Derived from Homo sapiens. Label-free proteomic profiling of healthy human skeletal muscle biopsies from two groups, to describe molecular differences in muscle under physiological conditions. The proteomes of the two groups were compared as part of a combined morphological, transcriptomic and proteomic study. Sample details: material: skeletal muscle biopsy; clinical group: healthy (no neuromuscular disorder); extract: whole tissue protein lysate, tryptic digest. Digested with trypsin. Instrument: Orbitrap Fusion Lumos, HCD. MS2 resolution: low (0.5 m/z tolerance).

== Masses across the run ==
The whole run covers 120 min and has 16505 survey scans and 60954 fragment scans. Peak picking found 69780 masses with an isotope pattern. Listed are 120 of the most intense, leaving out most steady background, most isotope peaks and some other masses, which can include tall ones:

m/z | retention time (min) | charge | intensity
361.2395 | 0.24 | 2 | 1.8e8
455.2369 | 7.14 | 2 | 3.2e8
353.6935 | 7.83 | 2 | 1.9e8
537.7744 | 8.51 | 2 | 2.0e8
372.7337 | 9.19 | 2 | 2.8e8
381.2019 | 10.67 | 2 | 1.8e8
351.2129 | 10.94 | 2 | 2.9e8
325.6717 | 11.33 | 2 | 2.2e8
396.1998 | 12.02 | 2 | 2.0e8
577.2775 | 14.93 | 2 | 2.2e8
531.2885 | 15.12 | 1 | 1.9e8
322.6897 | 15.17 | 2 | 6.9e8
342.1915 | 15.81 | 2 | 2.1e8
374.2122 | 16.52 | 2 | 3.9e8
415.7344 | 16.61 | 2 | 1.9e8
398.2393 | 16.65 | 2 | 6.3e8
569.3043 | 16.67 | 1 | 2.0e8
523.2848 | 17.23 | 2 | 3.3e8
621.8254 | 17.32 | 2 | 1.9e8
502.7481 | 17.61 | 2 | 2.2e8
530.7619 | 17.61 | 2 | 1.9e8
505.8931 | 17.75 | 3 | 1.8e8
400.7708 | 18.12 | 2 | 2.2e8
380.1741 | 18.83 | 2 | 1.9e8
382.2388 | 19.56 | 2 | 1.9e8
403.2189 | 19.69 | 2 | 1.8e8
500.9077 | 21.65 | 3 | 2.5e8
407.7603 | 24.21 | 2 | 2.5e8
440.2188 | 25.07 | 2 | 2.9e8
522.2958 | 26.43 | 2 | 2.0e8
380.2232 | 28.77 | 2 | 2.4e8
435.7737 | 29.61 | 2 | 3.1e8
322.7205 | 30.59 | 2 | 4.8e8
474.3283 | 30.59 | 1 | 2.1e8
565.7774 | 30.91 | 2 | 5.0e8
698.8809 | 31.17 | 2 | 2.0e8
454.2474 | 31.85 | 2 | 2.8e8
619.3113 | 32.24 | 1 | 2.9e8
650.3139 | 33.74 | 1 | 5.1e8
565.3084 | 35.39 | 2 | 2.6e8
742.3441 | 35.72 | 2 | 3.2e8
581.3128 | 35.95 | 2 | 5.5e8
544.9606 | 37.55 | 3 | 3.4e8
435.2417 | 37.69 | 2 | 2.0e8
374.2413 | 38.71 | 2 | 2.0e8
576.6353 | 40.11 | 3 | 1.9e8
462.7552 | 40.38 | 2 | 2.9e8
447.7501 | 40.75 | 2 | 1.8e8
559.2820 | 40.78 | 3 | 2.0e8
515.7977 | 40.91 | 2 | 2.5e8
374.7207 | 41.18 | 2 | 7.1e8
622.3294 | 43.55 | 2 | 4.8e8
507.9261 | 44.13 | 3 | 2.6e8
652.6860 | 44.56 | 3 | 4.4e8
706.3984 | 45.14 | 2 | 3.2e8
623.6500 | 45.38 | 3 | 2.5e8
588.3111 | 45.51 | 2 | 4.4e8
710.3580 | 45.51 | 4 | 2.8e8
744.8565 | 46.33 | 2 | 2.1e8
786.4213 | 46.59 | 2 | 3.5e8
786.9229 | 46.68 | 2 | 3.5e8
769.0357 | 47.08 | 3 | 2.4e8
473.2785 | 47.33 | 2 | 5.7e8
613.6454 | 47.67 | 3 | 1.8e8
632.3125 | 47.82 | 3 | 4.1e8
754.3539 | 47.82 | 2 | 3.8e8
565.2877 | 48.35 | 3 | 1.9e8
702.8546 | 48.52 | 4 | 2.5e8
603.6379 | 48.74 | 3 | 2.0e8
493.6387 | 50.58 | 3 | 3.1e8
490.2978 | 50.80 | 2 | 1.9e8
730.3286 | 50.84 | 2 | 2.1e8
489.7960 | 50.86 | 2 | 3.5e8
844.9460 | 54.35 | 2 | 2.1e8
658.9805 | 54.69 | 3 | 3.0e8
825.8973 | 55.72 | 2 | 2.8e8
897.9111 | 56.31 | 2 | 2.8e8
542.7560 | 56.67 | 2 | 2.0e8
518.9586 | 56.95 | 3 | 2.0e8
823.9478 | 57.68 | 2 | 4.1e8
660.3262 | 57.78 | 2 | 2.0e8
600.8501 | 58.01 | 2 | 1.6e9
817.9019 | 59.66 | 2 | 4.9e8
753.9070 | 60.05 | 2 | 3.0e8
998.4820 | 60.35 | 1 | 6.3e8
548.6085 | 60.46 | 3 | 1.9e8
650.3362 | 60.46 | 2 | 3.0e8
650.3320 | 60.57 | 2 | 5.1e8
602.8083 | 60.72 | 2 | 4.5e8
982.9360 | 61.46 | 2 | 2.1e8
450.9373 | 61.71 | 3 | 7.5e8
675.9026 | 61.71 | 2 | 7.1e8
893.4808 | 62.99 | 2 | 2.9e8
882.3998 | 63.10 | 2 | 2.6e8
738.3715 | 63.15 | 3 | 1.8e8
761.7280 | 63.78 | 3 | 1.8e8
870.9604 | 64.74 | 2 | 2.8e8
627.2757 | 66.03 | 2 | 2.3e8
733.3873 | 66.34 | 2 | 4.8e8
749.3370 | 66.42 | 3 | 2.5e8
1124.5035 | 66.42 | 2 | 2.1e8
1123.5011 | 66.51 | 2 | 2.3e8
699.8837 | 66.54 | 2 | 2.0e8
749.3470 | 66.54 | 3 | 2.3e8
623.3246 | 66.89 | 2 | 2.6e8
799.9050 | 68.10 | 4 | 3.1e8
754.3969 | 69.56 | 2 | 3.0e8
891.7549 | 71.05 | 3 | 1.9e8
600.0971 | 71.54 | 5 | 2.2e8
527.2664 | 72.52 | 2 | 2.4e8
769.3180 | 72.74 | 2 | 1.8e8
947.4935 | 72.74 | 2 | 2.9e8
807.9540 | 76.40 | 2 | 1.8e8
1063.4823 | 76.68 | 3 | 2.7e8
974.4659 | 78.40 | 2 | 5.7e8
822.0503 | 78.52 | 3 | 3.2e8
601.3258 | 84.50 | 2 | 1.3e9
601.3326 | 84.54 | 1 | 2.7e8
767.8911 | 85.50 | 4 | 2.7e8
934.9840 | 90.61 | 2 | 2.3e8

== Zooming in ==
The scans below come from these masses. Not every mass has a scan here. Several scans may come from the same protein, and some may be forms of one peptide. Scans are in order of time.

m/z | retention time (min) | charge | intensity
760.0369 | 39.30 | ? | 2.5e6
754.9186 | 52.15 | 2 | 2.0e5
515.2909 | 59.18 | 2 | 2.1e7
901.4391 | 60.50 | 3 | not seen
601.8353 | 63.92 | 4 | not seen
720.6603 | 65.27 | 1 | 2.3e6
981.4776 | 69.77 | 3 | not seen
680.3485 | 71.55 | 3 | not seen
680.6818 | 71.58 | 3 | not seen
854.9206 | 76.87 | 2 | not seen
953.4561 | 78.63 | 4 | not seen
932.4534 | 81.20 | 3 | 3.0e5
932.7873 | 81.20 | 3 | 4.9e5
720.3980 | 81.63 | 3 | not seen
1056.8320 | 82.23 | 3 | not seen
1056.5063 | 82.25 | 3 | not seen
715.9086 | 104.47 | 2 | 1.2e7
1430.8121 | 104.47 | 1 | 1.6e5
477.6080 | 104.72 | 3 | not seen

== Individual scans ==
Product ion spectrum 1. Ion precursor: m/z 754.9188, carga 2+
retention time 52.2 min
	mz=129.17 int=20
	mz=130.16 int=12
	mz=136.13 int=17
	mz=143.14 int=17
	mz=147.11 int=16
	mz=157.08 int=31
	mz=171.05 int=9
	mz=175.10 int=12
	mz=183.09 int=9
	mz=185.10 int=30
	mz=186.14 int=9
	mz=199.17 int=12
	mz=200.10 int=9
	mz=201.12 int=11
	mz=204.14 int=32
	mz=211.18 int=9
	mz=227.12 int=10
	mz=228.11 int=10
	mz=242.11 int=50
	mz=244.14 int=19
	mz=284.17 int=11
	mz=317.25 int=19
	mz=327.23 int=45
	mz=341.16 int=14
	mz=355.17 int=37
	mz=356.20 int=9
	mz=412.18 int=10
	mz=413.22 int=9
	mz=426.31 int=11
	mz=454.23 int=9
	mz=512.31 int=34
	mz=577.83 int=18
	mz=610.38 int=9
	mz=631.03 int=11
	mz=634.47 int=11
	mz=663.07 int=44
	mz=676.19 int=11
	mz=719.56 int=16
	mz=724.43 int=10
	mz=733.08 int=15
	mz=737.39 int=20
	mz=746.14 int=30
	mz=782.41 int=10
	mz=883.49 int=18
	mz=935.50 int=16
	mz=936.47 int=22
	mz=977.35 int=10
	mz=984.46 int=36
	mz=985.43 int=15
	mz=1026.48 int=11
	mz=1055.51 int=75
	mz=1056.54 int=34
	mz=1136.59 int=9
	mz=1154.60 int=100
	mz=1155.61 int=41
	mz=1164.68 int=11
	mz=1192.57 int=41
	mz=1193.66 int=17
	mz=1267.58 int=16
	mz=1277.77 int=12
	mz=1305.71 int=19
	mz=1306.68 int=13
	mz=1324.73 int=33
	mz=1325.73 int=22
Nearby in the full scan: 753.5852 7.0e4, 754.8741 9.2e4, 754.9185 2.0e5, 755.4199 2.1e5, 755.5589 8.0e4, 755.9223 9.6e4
ID: ALGIVATTGVGTEIGK plus a sodium ion in place of a proton (+21.982 Da), site not determined (90%)
From: Sarcoplasmic/endoplasmic reticulum calcium ATPase 1 (ATP2A1, O14983)
Fragment matches: 147.11 = y1 | 204.14 = y2 | 317.25 = y3 | 782.41 = y8 | 984.46 = y10 | 1055.51 = y11 | 1154.60 = y12 | 577.83 = y12^2 | 1267.58 = y13 | 634.47 = y13^2 | 1324.73 = y14 | 663.07 = y14^2 | 719.56 = y15^2 | 185.10 = b2 | 242.11 = b3 | 355.17 = b4 | 454.23 = b5 | 1192.57 = b13 | 1305.71 = b14 | 129.17 = y1-H2O | 1136.59 = y12-H2O | 157.08 = a2 | 327.23 = a4 | 426.31 = a5 | 883.49 = b10 or y9 | 746.14 = p-H2O^2 | 356.20 = b4+i | 985.43 = y10+i | 1056.54 = y11+i | 1155.61 = y12+i | 1193.66 = b13+i | 1325.73 = y14+i

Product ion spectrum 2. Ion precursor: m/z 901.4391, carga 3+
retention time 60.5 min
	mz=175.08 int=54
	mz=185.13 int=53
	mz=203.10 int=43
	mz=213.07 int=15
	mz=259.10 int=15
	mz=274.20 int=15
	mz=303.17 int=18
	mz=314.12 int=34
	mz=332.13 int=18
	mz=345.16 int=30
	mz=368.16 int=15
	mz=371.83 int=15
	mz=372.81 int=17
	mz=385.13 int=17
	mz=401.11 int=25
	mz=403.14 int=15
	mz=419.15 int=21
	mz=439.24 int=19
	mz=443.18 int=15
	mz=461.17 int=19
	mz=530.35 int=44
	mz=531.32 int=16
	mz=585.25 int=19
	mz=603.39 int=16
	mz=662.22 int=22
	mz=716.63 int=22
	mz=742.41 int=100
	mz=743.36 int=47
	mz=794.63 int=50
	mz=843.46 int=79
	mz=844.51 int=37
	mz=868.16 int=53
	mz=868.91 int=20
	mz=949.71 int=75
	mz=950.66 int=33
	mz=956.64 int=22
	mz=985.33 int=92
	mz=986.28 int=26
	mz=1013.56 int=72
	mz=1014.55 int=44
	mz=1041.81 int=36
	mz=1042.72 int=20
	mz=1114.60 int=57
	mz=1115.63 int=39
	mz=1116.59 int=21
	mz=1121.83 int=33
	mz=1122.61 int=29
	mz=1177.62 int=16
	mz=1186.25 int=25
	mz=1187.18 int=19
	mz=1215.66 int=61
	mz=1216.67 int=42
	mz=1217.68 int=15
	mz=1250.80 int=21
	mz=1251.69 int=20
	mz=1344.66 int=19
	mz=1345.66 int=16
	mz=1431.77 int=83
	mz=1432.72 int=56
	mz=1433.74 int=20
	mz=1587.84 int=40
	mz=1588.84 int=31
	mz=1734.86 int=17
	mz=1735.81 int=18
ID: TTEEC[Carbamidomethyl]LAYFGVSETTGLTPDQVKR (99%)
From: Sarcoplasmic/endoplasmic reticulum calcium ATPase 1 (ATP2A1, O14983)
Fragment matches: 175.08 = y1 | 303.17 = y2 | 530.35 = y4 | 742.41 = y6 | 371.83 = y6^2 | 843.46 = y7 | 956.64 = y8 | 1013.56 = y9 | 1114.60 = y10 | 1215.66 = y11 | 1344.66 = y12 | 1431.77 = y13 | 716.63 = y13^2 | 1587.84 = y15 | 794.63 = y15^2 | 1734.86 = y16 | 868.16 = y16^2 | 949.71 = y17^2 | 985.33 = y18^2 | 1041.81 = y19^2 | 1121.83 = y20^2 | 1186.25 = y21^2 | 1250.80 = y22^2 | 203.10 = b2 | 332.13 = b3 | 461.17 = b4 | 403.14 = b7^2 | 185.13 = b2-H2O | 314.12 = b3-H2O | 443.18 = b4-H2O | 531.32 = y4+i | 743.36 = y6+i | 844.51 = y7+i | 1014.55 = y9+i | 1115.63 = y10+i | 1216.67 = y11+i | 1345.66 = y12+i | 1432.72 = y13+i | 1588.84 = y15+i | 1735.81 = y16+i

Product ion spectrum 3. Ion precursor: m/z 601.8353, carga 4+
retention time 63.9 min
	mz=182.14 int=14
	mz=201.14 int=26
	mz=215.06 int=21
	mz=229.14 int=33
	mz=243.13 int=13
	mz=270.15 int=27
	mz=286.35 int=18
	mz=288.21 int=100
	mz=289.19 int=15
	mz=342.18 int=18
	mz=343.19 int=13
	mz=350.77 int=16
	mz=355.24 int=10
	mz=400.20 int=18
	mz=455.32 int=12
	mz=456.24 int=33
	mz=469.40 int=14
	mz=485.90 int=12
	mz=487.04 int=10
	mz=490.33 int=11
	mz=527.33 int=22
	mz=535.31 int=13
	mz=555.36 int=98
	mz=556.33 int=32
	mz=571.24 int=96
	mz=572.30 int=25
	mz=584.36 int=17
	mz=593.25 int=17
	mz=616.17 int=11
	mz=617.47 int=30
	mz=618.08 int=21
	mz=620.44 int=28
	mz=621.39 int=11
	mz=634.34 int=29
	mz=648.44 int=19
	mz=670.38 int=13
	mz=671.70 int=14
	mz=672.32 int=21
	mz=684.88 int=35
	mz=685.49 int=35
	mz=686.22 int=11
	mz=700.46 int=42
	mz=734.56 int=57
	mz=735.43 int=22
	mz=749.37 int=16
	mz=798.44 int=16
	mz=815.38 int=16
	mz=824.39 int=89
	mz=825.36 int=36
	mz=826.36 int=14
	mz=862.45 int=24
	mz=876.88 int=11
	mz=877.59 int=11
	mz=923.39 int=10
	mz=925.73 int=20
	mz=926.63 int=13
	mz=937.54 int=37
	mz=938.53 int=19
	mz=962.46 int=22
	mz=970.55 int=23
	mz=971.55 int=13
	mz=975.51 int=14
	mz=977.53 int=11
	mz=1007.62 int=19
ID: ARDIVPGDIVEVAVGDKVPADIR (50%); ARDIVPGDIVEVAVGDKVPADLR (50%)
Mass alone cannot separate the I and L versions.
From: Sarcoplasmic/endoplasmic reticulum calcium ATPase 1 (ATP2A1, O14983) (or a close relative)
Fragment matches (first sequence): 288.21 = y2 | 571.24 = y5 | 286.35 = y5^2 | 670.38 = y6 | 798.44 = y7 | 970.55 = y9 | 485.90 = y9^2 | 535.31 = y10^2 | 620.44 = y12^2 | 684.88 = y13^2 | 734.56 = y14^2 | 876.88 = y17^2 | 925.73 = y18^2 | 975.51 = y19^2 | 456.24 = b4 | 555.36 = b5 | 355.24 = b7^2 | 824.39 = b8 | 937.54 = b9 | 469.40 = b9^2 | 270.15 = y2-H2O | 634.34 = b6-H2O | 556.33 = b5+i | 572.30 = y5+i | 825.36 = b8+i | 938.53 = b9+i | 971.55 = y9+i

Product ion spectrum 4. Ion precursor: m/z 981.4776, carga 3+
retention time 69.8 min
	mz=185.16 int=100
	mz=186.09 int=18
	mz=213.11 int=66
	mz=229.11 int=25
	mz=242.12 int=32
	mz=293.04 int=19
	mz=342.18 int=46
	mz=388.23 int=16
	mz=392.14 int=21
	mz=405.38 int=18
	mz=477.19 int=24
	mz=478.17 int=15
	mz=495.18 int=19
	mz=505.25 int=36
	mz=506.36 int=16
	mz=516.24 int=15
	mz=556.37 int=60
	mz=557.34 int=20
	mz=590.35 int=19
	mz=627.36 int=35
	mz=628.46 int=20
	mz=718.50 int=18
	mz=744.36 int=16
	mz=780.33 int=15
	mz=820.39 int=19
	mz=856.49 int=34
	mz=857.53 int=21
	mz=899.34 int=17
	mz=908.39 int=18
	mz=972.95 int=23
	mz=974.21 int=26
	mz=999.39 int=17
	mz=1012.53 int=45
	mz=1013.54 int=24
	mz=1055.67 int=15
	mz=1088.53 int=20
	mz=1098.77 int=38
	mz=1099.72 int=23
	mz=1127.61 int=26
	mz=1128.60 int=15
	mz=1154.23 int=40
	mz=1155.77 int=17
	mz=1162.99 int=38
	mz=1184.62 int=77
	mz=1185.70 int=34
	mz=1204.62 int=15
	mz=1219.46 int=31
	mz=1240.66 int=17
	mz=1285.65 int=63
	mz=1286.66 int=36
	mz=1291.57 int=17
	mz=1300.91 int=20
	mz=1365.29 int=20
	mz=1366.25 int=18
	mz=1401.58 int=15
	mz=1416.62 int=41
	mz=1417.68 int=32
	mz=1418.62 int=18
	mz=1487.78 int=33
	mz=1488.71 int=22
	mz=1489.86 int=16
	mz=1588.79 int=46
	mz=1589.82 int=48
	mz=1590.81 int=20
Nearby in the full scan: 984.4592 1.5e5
ID: IVEYLQ[Deamidated]SYDEITAMTGDGVNDAPALKK (30%); IVEYLQSYDEITAMTGDGVNDAPALKK as its M+1 isotope (15%); IVEYLQSYDEITAMTGDGVN[Deamidated]DAPALKK (10%); none of these (45%)
From: Sarcoplasmic/endoplasmic reticulum calcium ATPase 1 (ATP2A1, O14983), if the peptide is right
Fragment matches (first sequence): 388.23 = y3 | 556.37 = y5 | 627.36 = y6 | 856.49 = y8 | 1012.53 = y10 | 1127.61 = y11 | 1184.62 = y12 | 1285.65 = y13 | 1416.62 = y14 | 1487.78 = y15 | 744.36 = y15^2 | 1588.79 = y16 | 1098.77 = y21^2 | 1162.99 = y22^2 | 1219.46 = y23^2 | 213.11 = b2 | 342.18 = b3 | 505.25 = b4 | 908.39 = b16^2 | 820.39 = b14-H2O^2 | 899.34 = b16-H2O^2 | 185.16 = a2 | 590.35 = a5 | 506.36 = b4+i | 557.34 = y5+i | 857.53 = y8+i | 1013.54 = y10+i | 1128.60 = y11+i | 1185.70 = y12+i | 1286.66 = y13+i | 1417.68 = y14+i | 1488.71 = y15+i | 1589.82 = y16+i

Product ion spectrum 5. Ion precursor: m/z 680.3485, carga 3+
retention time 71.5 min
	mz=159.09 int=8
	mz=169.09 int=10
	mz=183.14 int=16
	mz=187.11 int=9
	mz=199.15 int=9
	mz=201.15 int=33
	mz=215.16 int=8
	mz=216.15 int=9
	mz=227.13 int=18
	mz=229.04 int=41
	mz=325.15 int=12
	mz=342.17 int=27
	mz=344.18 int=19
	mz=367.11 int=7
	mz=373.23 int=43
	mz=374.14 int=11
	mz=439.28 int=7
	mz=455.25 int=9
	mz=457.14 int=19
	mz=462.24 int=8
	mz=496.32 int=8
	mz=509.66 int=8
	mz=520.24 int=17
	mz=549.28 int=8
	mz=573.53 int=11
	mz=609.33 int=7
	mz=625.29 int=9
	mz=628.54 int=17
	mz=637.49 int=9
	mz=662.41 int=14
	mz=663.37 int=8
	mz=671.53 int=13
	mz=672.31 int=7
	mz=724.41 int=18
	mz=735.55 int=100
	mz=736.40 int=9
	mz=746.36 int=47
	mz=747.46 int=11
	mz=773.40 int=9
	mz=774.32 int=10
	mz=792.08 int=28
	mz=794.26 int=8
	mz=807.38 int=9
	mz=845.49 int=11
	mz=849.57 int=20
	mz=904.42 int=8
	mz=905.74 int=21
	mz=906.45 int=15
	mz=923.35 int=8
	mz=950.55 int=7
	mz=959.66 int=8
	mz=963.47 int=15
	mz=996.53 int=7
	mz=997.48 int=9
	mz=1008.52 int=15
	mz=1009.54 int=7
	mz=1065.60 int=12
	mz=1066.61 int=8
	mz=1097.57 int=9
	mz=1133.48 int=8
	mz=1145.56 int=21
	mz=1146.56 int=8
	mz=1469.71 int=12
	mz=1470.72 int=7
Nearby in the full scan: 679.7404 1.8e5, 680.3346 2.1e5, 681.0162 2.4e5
ID: LDLDIPVQHYVPEFPEK (90%)
From: Serine beta-lactamase-like protein LACTB, mitochondrial (LACTB, P83111)
Fragment matches: 373.23 = y3 | 187.11 = y3^2 | 520.24 = y4 | 746.36 = y6 | 845.49 = y7 | 1008.52 = y8 | 1145.56 = y9 | 573.53 = y9^2 | 637.49 = y10^2 | 1469.71 = y12 | 735.55 = y12^2 | 792.08 = y13^2 | 849.57 = y14^2 | 906.45 = y15^2 | 963.47 = y16^2 | 229.04 = b2 | 342.17 = b3 | 457.14 = b4 | 201.15 = a2 | 325.15 = y5^2 or b3-NH3 | 374.14 = y3+i | 747.46 = y6+i | 1009.54 = y8+i | 1146.56 = y9+i | 1470.72 = y12+i

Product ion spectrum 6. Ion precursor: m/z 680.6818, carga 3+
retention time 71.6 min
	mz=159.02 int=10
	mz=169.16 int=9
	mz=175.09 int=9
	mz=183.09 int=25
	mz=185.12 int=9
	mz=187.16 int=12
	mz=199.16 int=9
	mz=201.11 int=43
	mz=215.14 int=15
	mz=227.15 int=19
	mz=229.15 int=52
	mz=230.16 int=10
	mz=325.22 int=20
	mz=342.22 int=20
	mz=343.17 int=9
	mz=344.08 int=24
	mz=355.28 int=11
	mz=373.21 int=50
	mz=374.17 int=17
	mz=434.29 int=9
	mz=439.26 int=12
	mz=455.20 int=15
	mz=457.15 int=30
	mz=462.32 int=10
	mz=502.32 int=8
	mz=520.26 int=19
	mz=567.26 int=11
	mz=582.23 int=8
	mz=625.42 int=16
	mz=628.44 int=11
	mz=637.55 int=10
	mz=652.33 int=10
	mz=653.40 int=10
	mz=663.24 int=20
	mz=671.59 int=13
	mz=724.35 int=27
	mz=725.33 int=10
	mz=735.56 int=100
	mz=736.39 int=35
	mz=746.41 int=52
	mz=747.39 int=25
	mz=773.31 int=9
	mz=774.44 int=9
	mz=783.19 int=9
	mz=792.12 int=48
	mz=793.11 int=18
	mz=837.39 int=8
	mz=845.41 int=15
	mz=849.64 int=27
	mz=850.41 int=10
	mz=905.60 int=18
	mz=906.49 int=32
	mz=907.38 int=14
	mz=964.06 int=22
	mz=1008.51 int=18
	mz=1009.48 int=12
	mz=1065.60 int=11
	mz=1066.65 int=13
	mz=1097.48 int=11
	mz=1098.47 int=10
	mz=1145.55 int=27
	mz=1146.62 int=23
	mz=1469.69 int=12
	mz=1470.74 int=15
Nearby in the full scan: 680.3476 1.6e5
Against scan 5, this peptide measures about 1.00 Da heavier. Shared peaks include scan 5's y4, y6, y7, y8, y9, y12^2, y13^2 and y15^2.
ID: LDLDIPVQ[Deamidated]HYVPEFPEK (85%); none of these (15%)
From: Serine beta-lactamase-like protein LACTB, mitochondrial (LACTB, P83111)
Fragment matches: 373.21 = y3 | 187.16 = y3^2 | 520.26 = y4 | 746.41 = y6 | 845.41 = y7 | 1008.51 = y8 | 1145.55 = y9 | 1470.74 = y12 | 735.56 = y12^2 | 792.12 = y13^2 | 567.26 = y14^3 | 906.49 = y15^2 | 964.06 = y16^2 | 229.15 = b2 | 342.22 = b3 | 457.15 = b4 | 355.28 = y3-H2O | 502.32 = y4-H2O | 201.11 = a2 | 439.26 = b4-H2O or b8-H2O^2 | 374.17 = y3+i | 747.39 = y6+i | 1009.48 = y8+i | 1146.62 = y9+i

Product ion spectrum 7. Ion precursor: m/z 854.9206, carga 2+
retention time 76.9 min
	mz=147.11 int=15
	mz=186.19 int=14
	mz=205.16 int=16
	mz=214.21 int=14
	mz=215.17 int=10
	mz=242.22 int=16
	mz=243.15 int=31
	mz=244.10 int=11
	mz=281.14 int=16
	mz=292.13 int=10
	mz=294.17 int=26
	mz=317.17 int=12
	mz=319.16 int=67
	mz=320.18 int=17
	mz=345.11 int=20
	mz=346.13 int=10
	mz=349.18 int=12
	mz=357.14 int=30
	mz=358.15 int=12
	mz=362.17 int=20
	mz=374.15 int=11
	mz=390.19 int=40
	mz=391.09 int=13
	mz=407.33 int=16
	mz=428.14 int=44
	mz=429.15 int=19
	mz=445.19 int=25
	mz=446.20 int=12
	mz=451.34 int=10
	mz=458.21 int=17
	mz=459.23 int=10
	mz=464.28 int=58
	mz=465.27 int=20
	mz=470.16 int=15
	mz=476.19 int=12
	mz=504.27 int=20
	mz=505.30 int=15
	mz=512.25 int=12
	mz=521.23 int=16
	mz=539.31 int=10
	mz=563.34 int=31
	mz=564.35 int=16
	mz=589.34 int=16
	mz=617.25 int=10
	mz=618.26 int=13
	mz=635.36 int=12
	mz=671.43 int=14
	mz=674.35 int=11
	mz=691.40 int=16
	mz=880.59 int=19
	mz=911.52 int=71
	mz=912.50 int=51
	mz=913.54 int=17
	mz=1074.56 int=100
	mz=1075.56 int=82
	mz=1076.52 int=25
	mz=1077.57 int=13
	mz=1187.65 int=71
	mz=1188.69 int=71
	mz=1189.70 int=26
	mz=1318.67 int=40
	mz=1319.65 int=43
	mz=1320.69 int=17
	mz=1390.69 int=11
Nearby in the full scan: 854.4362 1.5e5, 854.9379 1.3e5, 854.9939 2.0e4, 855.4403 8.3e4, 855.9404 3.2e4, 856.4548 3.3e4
ID: FGN[Deamidated]AMLYGYQVGLFK (70%); none of these (30%)
From: Serine beta-lactamase-like protein LACTB, mitochondrial (LACTB, P83111), if the peptide is right
Fragment matches: 147.11 = y1 | 294.17 = y2 | 407.33 = y3 | 464.28 = y4 | 563.34 = y5 | 691.40 = y6 | 428.14 = y7^2 | 911.52 = y8 | 1074.56 = y9 | 1187.65 = y10 | 1318.67 = y11 | 205.16 = b2 | 635.36 = b6 | 390.19 = y3-NH3 | 674.35 = y6-NH3 | 374.15 = b4-NH3 | 504.27 = b5-H2O | 617.25 = b6-H2O | 618.26 = b6-NH3 | 292.13 = a3 | 465.27 = y4+i | 912.50 = y8+i | 1075.56 = y9+i

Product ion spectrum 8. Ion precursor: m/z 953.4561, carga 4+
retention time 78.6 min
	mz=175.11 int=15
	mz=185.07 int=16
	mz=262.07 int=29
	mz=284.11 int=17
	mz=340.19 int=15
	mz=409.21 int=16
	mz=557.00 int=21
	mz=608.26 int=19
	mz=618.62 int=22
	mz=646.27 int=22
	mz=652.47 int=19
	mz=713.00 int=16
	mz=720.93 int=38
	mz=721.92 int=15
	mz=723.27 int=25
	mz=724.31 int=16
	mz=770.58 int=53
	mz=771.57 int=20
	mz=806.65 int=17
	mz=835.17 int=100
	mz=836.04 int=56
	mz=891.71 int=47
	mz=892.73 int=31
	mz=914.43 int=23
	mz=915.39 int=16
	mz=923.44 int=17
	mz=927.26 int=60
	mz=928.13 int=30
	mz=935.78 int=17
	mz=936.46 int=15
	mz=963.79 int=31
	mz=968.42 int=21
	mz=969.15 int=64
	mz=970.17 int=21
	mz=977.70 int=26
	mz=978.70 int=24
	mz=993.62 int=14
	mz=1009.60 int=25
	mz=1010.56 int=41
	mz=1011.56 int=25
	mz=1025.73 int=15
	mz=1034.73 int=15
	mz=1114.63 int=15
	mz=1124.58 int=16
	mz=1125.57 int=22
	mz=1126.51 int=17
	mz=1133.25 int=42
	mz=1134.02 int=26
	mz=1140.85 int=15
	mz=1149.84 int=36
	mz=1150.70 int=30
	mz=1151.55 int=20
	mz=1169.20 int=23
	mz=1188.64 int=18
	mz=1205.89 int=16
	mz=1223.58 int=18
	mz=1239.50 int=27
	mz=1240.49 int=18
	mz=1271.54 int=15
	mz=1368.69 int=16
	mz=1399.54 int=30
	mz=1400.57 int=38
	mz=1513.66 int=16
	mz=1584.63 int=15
ID: NDKPVRPGQYDGLVELATIC[Carbamidomethyl]ALC[Carbamidomethyl]N[Deamidated]DSSLDFNEAK (50%); NDKPVRPGQ[Deamidated]YDGLVELATIC[Carbamidomethyl]ALC[Carbamidomethyl]NDSSLDFNEAK (20%); NDKPVRPGQYDGLVELATIC[Carbamidomethyl]ALC[Carbamidomethyl]NDSSLDFNEAK as its M+1 isotope (15%); none of these (15%)
From: Sarcoplasmic/endoplasmic reticulum calcium ATPase 1 (ATP2A1, O14983)
Fragment matches (first sequence): 608.26 = y5 | 723.27 = y6 | 923.44 = y8 | 1010.56 = y9 | 1125.57 = y10 | 1400.57 = y12 | 1513.66 = y13 | 1584.63 = y14 | 1271.54 = y23^2 | 720.93 = b13^2 | 770.58 = b14^2 | 835.17 = b15^2 | 891.71 = b16^2 | 927.26 = b17^2 | 618.62 = b17^3 | 977.70 = b18^2 | 1149.84 = b21^2 | 963.79 = b26^3 | 1223.58 = y11-NH3 | 340.19 = b3-H2O | 1011.56 = y9+i | 1126.51 = y10+i

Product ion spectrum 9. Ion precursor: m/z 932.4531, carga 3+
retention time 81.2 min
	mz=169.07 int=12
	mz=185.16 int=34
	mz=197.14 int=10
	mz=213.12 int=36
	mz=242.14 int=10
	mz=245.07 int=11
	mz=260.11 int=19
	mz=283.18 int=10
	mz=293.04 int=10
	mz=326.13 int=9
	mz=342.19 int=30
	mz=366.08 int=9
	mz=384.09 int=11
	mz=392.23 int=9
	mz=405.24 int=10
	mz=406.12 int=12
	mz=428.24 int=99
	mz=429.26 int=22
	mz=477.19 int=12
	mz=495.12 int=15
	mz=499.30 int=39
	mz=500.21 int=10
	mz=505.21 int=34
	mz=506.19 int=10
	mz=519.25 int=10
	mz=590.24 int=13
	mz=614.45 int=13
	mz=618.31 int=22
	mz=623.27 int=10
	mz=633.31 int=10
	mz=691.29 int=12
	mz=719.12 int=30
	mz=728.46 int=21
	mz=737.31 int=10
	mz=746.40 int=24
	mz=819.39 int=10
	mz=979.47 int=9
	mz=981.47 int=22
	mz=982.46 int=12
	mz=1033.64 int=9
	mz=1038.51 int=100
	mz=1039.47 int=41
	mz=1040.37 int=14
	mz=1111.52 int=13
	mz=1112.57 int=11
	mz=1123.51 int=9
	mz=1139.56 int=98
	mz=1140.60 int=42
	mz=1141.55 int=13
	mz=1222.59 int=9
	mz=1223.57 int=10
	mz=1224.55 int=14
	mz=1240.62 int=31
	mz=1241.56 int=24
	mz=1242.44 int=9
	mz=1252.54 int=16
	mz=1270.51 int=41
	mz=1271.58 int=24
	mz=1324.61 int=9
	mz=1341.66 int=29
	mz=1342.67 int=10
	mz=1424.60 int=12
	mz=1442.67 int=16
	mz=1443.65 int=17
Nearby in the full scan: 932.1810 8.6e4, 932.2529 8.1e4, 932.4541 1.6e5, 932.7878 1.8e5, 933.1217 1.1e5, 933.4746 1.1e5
ID: no confident match

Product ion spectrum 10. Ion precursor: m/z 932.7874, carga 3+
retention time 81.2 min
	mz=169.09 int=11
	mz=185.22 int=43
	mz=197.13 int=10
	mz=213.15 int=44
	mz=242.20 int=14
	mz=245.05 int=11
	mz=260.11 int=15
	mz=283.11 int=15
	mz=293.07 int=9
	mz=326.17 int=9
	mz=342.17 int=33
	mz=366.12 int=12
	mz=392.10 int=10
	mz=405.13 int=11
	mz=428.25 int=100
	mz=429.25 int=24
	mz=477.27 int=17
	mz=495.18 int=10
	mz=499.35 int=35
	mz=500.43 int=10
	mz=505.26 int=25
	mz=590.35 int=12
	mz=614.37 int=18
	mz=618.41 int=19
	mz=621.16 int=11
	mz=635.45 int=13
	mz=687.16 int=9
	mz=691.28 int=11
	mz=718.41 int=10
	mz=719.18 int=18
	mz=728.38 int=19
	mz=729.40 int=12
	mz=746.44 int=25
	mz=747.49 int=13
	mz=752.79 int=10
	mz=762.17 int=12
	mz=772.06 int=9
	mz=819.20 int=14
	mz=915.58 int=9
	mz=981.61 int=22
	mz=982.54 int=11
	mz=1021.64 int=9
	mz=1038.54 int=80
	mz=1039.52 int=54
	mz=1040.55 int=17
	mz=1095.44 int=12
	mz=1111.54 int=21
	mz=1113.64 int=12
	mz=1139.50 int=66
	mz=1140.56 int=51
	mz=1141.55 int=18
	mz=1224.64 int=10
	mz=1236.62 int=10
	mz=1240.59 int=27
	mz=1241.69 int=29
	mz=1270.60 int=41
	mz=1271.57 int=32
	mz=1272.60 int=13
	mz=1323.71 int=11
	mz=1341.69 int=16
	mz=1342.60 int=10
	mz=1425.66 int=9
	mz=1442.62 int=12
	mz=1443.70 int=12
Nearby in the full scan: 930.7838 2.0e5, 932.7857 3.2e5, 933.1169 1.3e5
ID: no confident match

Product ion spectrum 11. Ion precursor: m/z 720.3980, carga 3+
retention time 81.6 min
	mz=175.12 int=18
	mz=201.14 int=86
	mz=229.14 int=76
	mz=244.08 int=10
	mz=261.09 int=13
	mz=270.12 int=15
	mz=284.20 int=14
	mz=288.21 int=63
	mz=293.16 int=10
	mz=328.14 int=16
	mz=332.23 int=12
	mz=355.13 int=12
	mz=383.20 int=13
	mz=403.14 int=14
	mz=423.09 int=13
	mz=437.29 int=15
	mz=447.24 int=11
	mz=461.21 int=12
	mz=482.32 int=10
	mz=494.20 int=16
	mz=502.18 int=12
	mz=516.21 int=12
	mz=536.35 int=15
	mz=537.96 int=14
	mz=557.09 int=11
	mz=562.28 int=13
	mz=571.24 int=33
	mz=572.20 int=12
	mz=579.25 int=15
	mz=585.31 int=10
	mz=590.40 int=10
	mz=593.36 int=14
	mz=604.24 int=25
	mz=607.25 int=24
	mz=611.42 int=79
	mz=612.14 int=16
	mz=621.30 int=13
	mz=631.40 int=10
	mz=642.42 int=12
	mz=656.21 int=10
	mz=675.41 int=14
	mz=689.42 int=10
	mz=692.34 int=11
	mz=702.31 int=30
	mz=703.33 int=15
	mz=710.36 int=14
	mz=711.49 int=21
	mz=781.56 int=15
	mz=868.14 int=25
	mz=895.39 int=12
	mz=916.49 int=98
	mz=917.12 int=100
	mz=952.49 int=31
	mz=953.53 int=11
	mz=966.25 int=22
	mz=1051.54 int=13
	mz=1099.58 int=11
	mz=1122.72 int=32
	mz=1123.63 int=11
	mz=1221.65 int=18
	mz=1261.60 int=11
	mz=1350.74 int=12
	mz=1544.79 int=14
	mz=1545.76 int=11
ID: DIVPGDIVEVAVGD[Dehydrated]KVPADIR (60%); DIVPGDIVEVAVGD[Dehydrated]KVPADLR (25%); none of these (15%)
Mass alone cannot separate the I and L versions.
From: Sarcoplasmic/endoplasmic reticulum calcium ATPase 1 (ATP2A1, O14983) (or a close relative)
Fragment matches (first sequence): 175.12 = y1 | 288.21 = y2 | 403.14 = y3 | 571.24 = y5 | 895.39 = y8 | 952.49 = y9 | 1051.54 = y10 | 1122.72 = y11 | 562.28 = y11^2 | 1221.65 = y12 | 611.42 = y12^2 | 1350.74 = y13 | 868.14 = y17^2 | 916.49 = y18^2 | 966.25 = y19^2 | 229.14 = b2 | 328.14 = b3 | 482.32 = b5 | 710.36 = b7 | 604.24 = b12^2 | 270.12 = y2-H2O | 692.34 = b7-H2O | 201.14 = a2 | 579.25 = b6-H2O or y17^3 | 572.20 = y5+i | 953.53 = y9+i | 1123.63 = y11+i

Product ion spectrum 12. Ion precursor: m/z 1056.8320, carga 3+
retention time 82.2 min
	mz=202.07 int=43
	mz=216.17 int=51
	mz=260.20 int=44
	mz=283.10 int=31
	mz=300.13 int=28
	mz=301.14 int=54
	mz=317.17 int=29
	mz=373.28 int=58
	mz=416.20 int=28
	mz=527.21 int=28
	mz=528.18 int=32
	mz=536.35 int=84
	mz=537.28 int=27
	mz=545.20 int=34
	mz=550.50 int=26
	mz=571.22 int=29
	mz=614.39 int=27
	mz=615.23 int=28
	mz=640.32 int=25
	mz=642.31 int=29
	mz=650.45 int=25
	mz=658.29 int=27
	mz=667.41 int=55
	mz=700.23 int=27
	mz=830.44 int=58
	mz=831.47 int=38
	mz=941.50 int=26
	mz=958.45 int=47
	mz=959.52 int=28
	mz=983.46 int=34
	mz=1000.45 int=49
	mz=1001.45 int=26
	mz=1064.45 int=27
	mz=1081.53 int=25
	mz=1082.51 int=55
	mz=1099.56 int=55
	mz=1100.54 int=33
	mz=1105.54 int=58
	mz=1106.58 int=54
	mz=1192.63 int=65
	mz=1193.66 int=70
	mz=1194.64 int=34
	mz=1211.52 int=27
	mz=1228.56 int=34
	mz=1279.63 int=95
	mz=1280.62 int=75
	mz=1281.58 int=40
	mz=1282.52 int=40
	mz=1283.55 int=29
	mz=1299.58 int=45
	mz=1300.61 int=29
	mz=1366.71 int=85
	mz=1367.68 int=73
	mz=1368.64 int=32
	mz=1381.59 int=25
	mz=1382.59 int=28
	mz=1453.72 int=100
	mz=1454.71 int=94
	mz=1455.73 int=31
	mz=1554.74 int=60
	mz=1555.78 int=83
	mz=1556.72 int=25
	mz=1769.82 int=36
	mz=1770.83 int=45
ID: NSVDELNNNVEAVSQTSSSSFQYMYLLK as its M+1 isotope (80%); none of these (20%)
From: Fibrinogen beta chain (FGB, P02675), if the peptide is right
Fragment matches: 260.20 = y2 | 373.28 = y3 | 536.35 = y4 | 667.41 = y5 | 830.44 = y6 | 958.45 = y7 | 1105.54 = y8 | 1192.63 = y9 | 1279.63 = y10 | 1366.71 = y11 | 1453.72 = y12 | 1554.74 = y13 | 1769.82 = y15 | 202.07 = b2 | 301.14 = b3 | 416.20 = b4 | 545.20 = b5 | 658.29 = b6 | 1000.45 = b9 | 1099.56 = b10 | 550.50 = b10^2 | 1228.56 = b11 | 1299.58 = b12 | 941.50 = y7-NH3 | 283.10 = b3-H2O | 527.21 = b5-H2O | 528.18 = b5-NH3 | 1081.53 = b10-H2O | 1082.51 = b10-NH3 | 1211.52 = b11-NH3 | 1282.52 = b12-NH3 | 1381.59 = b13-NH3 | 640.32 = b6-H2O or y10^2 | 650.45 = b12^2 or y5-NH3 | 537.28 = y4+i | 831.47 = y6+i | 959.52 = y7+i | 1001.45 = b9+i | 1100.54 = b10+i | 1280.62 = y10+i | 1283.55 = b12-NH3+i | 1300.61 = b12+i | 1367.68 = y11+i | 1770.83 = y15+i

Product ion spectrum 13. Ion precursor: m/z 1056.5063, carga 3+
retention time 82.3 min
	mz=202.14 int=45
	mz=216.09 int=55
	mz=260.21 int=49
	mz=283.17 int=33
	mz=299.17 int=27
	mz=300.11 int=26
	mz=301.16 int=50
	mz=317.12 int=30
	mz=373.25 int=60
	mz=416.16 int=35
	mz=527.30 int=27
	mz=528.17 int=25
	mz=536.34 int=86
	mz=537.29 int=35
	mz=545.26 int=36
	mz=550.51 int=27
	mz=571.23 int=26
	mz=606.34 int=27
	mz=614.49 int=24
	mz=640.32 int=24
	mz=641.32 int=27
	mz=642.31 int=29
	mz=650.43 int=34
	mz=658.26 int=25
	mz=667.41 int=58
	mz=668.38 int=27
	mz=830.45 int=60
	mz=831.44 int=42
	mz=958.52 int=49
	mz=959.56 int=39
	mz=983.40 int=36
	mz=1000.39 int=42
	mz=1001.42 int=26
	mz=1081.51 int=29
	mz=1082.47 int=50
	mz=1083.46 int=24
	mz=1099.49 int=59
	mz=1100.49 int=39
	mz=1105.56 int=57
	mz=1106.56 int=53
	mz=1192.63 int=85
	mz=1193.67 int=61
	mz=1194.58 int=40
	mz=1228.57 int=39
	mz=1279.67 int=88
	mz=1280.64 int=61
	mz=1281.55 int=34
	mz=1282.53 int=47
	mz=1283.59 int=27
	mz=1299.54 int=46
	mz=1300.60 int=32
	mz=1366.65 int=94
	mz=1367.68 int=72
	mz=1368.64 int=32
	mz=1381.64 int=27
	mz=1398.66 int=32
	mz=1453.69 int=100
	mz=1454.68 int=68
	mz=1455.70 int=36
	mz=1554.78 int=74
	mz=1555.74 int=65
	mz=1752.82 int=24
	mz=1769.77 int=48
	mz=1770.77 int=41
ID: NSVDELNNNVEAVSQTSSSSFQYMYLLK (90%)
From: Fibrinogen beta chain (FGB, P02675)
Fragment matches: 260.21 = y2 | 373.25 = y3 | 536.34 = y4 | 667.41 = y5 | 830.45 = y6 | 958.52 = y7 | 1105.56 = y8 | 1192.63 = y9 | 1279.67 = y10 | 1366.65 = y11 | 1453.69 = y12 | 1554.78 = y13 | 1769.77 = y15 | 202.14 = b2 | 301.16 = b3 | 416.16 = b4 | 545.26 = b5 | 658.26 = b6 | 1000.39 = b9 | 1099.49 = b10 | 550.51 = b10^2 | 1228.57 = b11 | 1299.54 = b12 | 1398.66 = b13 | 1752.82 = y15-NH3 | 283.17 = b3-H2O | 527.30 = b5-H2O | 641.32 = b6-NH3 | 983.40 = b9-NH3 | 1081.51 = b10-H2O | 1082.47 = b10-NH3 | 1282.53 = b12-NH3 | 1381.64 = b13-NH3 | 640.32 = b6-H2O or y10^2 | 537.29 = y4+i | 668.38 = y5+i | 831.44 = y6+i | 1001.42 = b9+i | 1083.46 = b10-NH3+i | 1100.49 = b10+i | 1193.67 = y9+i | 1280.64 = y10+i | 1283.59 = b12-NH3+i | 1300.60 = b12+i | 1367.68 = y11+i | 1555.74 = y13+i | 1770.77 = y15+i

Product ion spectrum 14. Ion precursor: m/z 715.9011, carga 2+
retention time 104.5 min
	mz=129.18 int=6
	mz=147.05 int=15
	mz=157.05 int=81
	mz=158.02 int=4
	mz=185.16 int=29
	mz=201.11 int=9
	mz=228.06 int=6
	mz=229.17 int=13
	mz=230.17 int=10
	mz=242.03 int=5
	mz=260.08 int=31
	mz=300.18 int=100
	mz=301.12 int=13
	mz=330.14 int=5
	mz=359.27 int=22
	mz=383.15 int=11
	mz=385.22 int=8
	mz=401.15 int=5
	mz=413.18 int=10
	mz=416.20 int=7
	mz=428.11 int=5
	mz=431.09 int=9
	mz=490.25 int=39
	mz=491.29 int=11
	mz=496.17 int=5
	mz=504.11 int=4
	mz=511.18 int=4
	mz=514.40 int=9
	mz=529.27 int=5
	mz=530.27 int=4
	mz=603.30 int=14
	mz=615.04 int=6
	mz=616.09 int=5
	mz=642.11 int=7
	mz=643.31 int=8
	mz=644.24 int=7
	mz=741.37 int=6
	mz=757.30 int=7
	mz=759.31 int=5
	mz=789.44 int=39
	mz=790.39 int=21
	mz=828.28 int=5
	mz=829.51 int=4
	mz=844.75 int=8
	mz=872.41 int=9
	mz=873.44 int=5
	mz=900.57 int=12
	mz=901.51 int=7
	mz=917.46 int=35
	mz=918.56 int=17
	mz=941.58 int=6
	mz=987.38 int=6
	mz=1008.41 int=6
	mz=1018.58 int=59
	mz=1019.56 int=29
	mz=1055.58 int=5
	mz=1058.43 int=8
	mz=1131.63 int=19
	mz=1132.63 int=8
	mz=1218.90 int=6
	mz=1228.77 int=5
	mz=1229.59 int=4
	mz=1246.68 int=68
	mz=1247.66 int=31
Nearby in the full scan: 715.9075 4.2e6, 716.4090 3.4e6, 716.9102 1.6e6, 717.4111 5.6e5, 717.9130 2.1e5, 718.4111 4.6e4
ID: ALDLTQWLMVLK (90%)
From: Sarcoplasmic/endoplasmic reticulum calcium ATPase 1 (ATP2A1, O14983)
Fragment matches: 147.05 = y1 | 260.08 = y2 | 359.27 = y3 | 490.25 = y4 | 603.30 = y5 | 789.44 = y6 | 917.46 = y7 | 1018.58 = y8 | 1131.63 = y9 | 1246.68 = y10 | 185.16 = b2 | 300.18 = b3 | 413.18 = b4 | 514.40 = b5 | 828.28 = b7 | 941.58 = b8 | 900.57 = y7-NH3 | 1228.77 = y10-H2O | 496.17 = b5-H2O | 1055.58 = b9-NH3 | 157.05 = a2 | 385.22 = a4 | 491.29 = y4+i | 790.39 = y6+i | 901.51 = y7-NH3+i | 918.56 = y7+i | 1019.56 = y8+i | 1132.63 = y9+i | 1247.66 = y10+i

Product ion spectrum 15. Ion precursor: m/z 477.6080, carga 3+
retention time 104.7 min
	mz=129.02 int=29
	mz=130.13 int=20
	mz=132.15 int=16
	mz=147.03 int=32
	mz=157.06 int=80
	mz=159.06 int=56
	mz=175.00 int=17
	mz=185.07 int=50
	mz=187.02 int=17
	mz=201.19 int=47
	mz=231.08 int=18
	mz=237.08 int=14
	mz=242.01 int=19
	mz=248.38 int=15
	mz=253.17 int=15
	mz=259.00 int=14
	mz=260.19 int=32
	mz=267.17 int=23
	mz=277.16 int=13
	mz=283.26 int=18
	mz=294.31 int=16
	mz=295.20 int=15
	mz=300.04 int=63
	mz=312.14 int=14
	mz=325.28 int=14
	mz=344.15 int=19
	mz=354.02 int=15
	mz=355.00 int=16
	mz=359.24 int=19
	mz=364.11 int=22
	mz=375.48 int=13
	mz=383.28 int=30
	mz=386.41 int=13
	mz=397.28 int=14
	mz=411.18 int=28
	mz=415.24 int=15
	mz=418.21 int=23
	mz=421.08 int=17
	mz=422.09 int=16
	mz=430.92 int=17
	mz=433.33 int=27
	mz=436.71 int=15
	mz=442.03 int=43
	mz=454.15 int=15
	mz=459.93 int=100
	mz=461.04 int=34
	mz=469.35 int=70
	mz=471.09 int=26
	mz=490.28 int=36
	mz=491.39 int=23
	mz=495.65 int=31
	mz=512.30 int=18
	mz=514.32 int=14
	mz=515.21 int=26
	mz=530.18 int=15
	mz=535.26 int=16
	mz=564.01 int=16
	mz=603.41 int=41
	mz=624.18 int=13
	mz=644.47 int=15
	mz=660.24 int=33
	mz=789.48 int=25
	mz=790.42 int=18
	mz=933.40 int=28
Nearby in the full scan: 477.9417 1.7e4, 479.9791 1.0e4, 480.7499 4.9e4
The same neutral mass as scan 14, in a different charge state and at about the same time. Recurring here: that scan's b3, b5, y1, y2, y3, y4, y5 and y6.
ID: ALDLTQWLMVLK (99%)
From: Sarcoplasmic/endoplasmic reticulum calcium ATPase 1 (ATP2A1, O14983)
Fragment matches: 147.03 = y1 | 260.19 = y2 | 359.24 = y3 | 490.28 = y4 | 603.41 = y5 | 789.48 = y6 | 185.07 = b2 | 300.04 = b3 | 514.32 = b5 | 157.06 = a2 | 159.06 = immonium W

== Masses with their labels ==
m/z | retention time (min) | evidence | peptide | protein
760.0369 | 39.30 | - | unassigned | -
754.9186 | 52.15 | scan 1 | ALGIVATTGVGTEIGK + a sodium ion in place of a proton (+21.982 Da) (site open) | ATP2A1
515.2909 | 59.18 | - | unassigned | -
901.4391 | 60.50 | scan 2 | TTEEC[Carbamidomethyl]LAYFGVSETTGLTPDQVKR | ATP2A1
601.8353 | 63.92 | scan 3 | ARDIVPGDIVEVAVGDKVPADIR (I or L uncertain) | ATP2A1 (or a close relative)
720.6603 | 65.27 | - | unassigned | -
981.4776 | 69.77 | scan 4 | IVEYLQ[Deamidated]SYDEITAMTGDGVNDAPALKK (only a guess) | ATP2A1, if the peptide is right
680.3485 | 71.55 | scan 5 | LDLDIPVQHYVPEFPEK | LACTB
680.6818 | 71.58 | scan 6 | LDLDIPVQ[Deamidated]HYVPEFPEK | LACTB
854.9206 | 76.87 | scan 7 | FGN[Deamidated]AMLYGYQVGLFK (uncertain) | LACTB, if the peptide is right
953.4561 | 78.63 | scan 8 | NDKPVRPGQYDGLVELATIC[Carbamidomethyl]ALC[Carbamidomethyl]N[Deamidated]DSSLDFNEAK (modification uncertain) | ATP2A1
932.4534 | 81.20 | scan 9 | unassigned | -
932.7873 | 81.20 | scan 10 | unassigned | -
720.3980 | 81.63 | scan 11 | DIVPGDIVEVAVGD[Dehydrated]KVPADIR (I or L uncertain) | ATP2A1 (or a close relative)
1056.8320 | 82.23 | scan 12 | NSVDELNNNVEAVSQTSSSSFQYMYLLK as its M+1 isotope (uncertain) | FGB, if the peptide is right
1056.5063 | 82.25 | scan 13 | NSVDELNNNVEAVSQTSSSSFQYMYLLK | FGB
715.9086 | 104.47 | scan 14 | ALDLTQWLMVLK | ATP2A1
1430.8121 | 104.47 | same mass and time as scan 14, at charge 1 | ALDLTQWLMVLK | ATP2A1
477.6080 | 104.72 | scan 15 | ALDLTQWLMVLK | ATP2A1

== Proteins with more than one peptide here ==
- Scans 1, 2, 3, 8, 11, 14 and 15: 6 peptides of Sarcoplasmic/endoplasmic reticulum calcium ATPase 1 (ATP2A1, O14983). These scans cover residues 8-31, 142-164, 219-234, 398-431 and 961-972 of its 1001 residues. 2 of the peptides could also come from a close relative. Scan 4 may belong here too.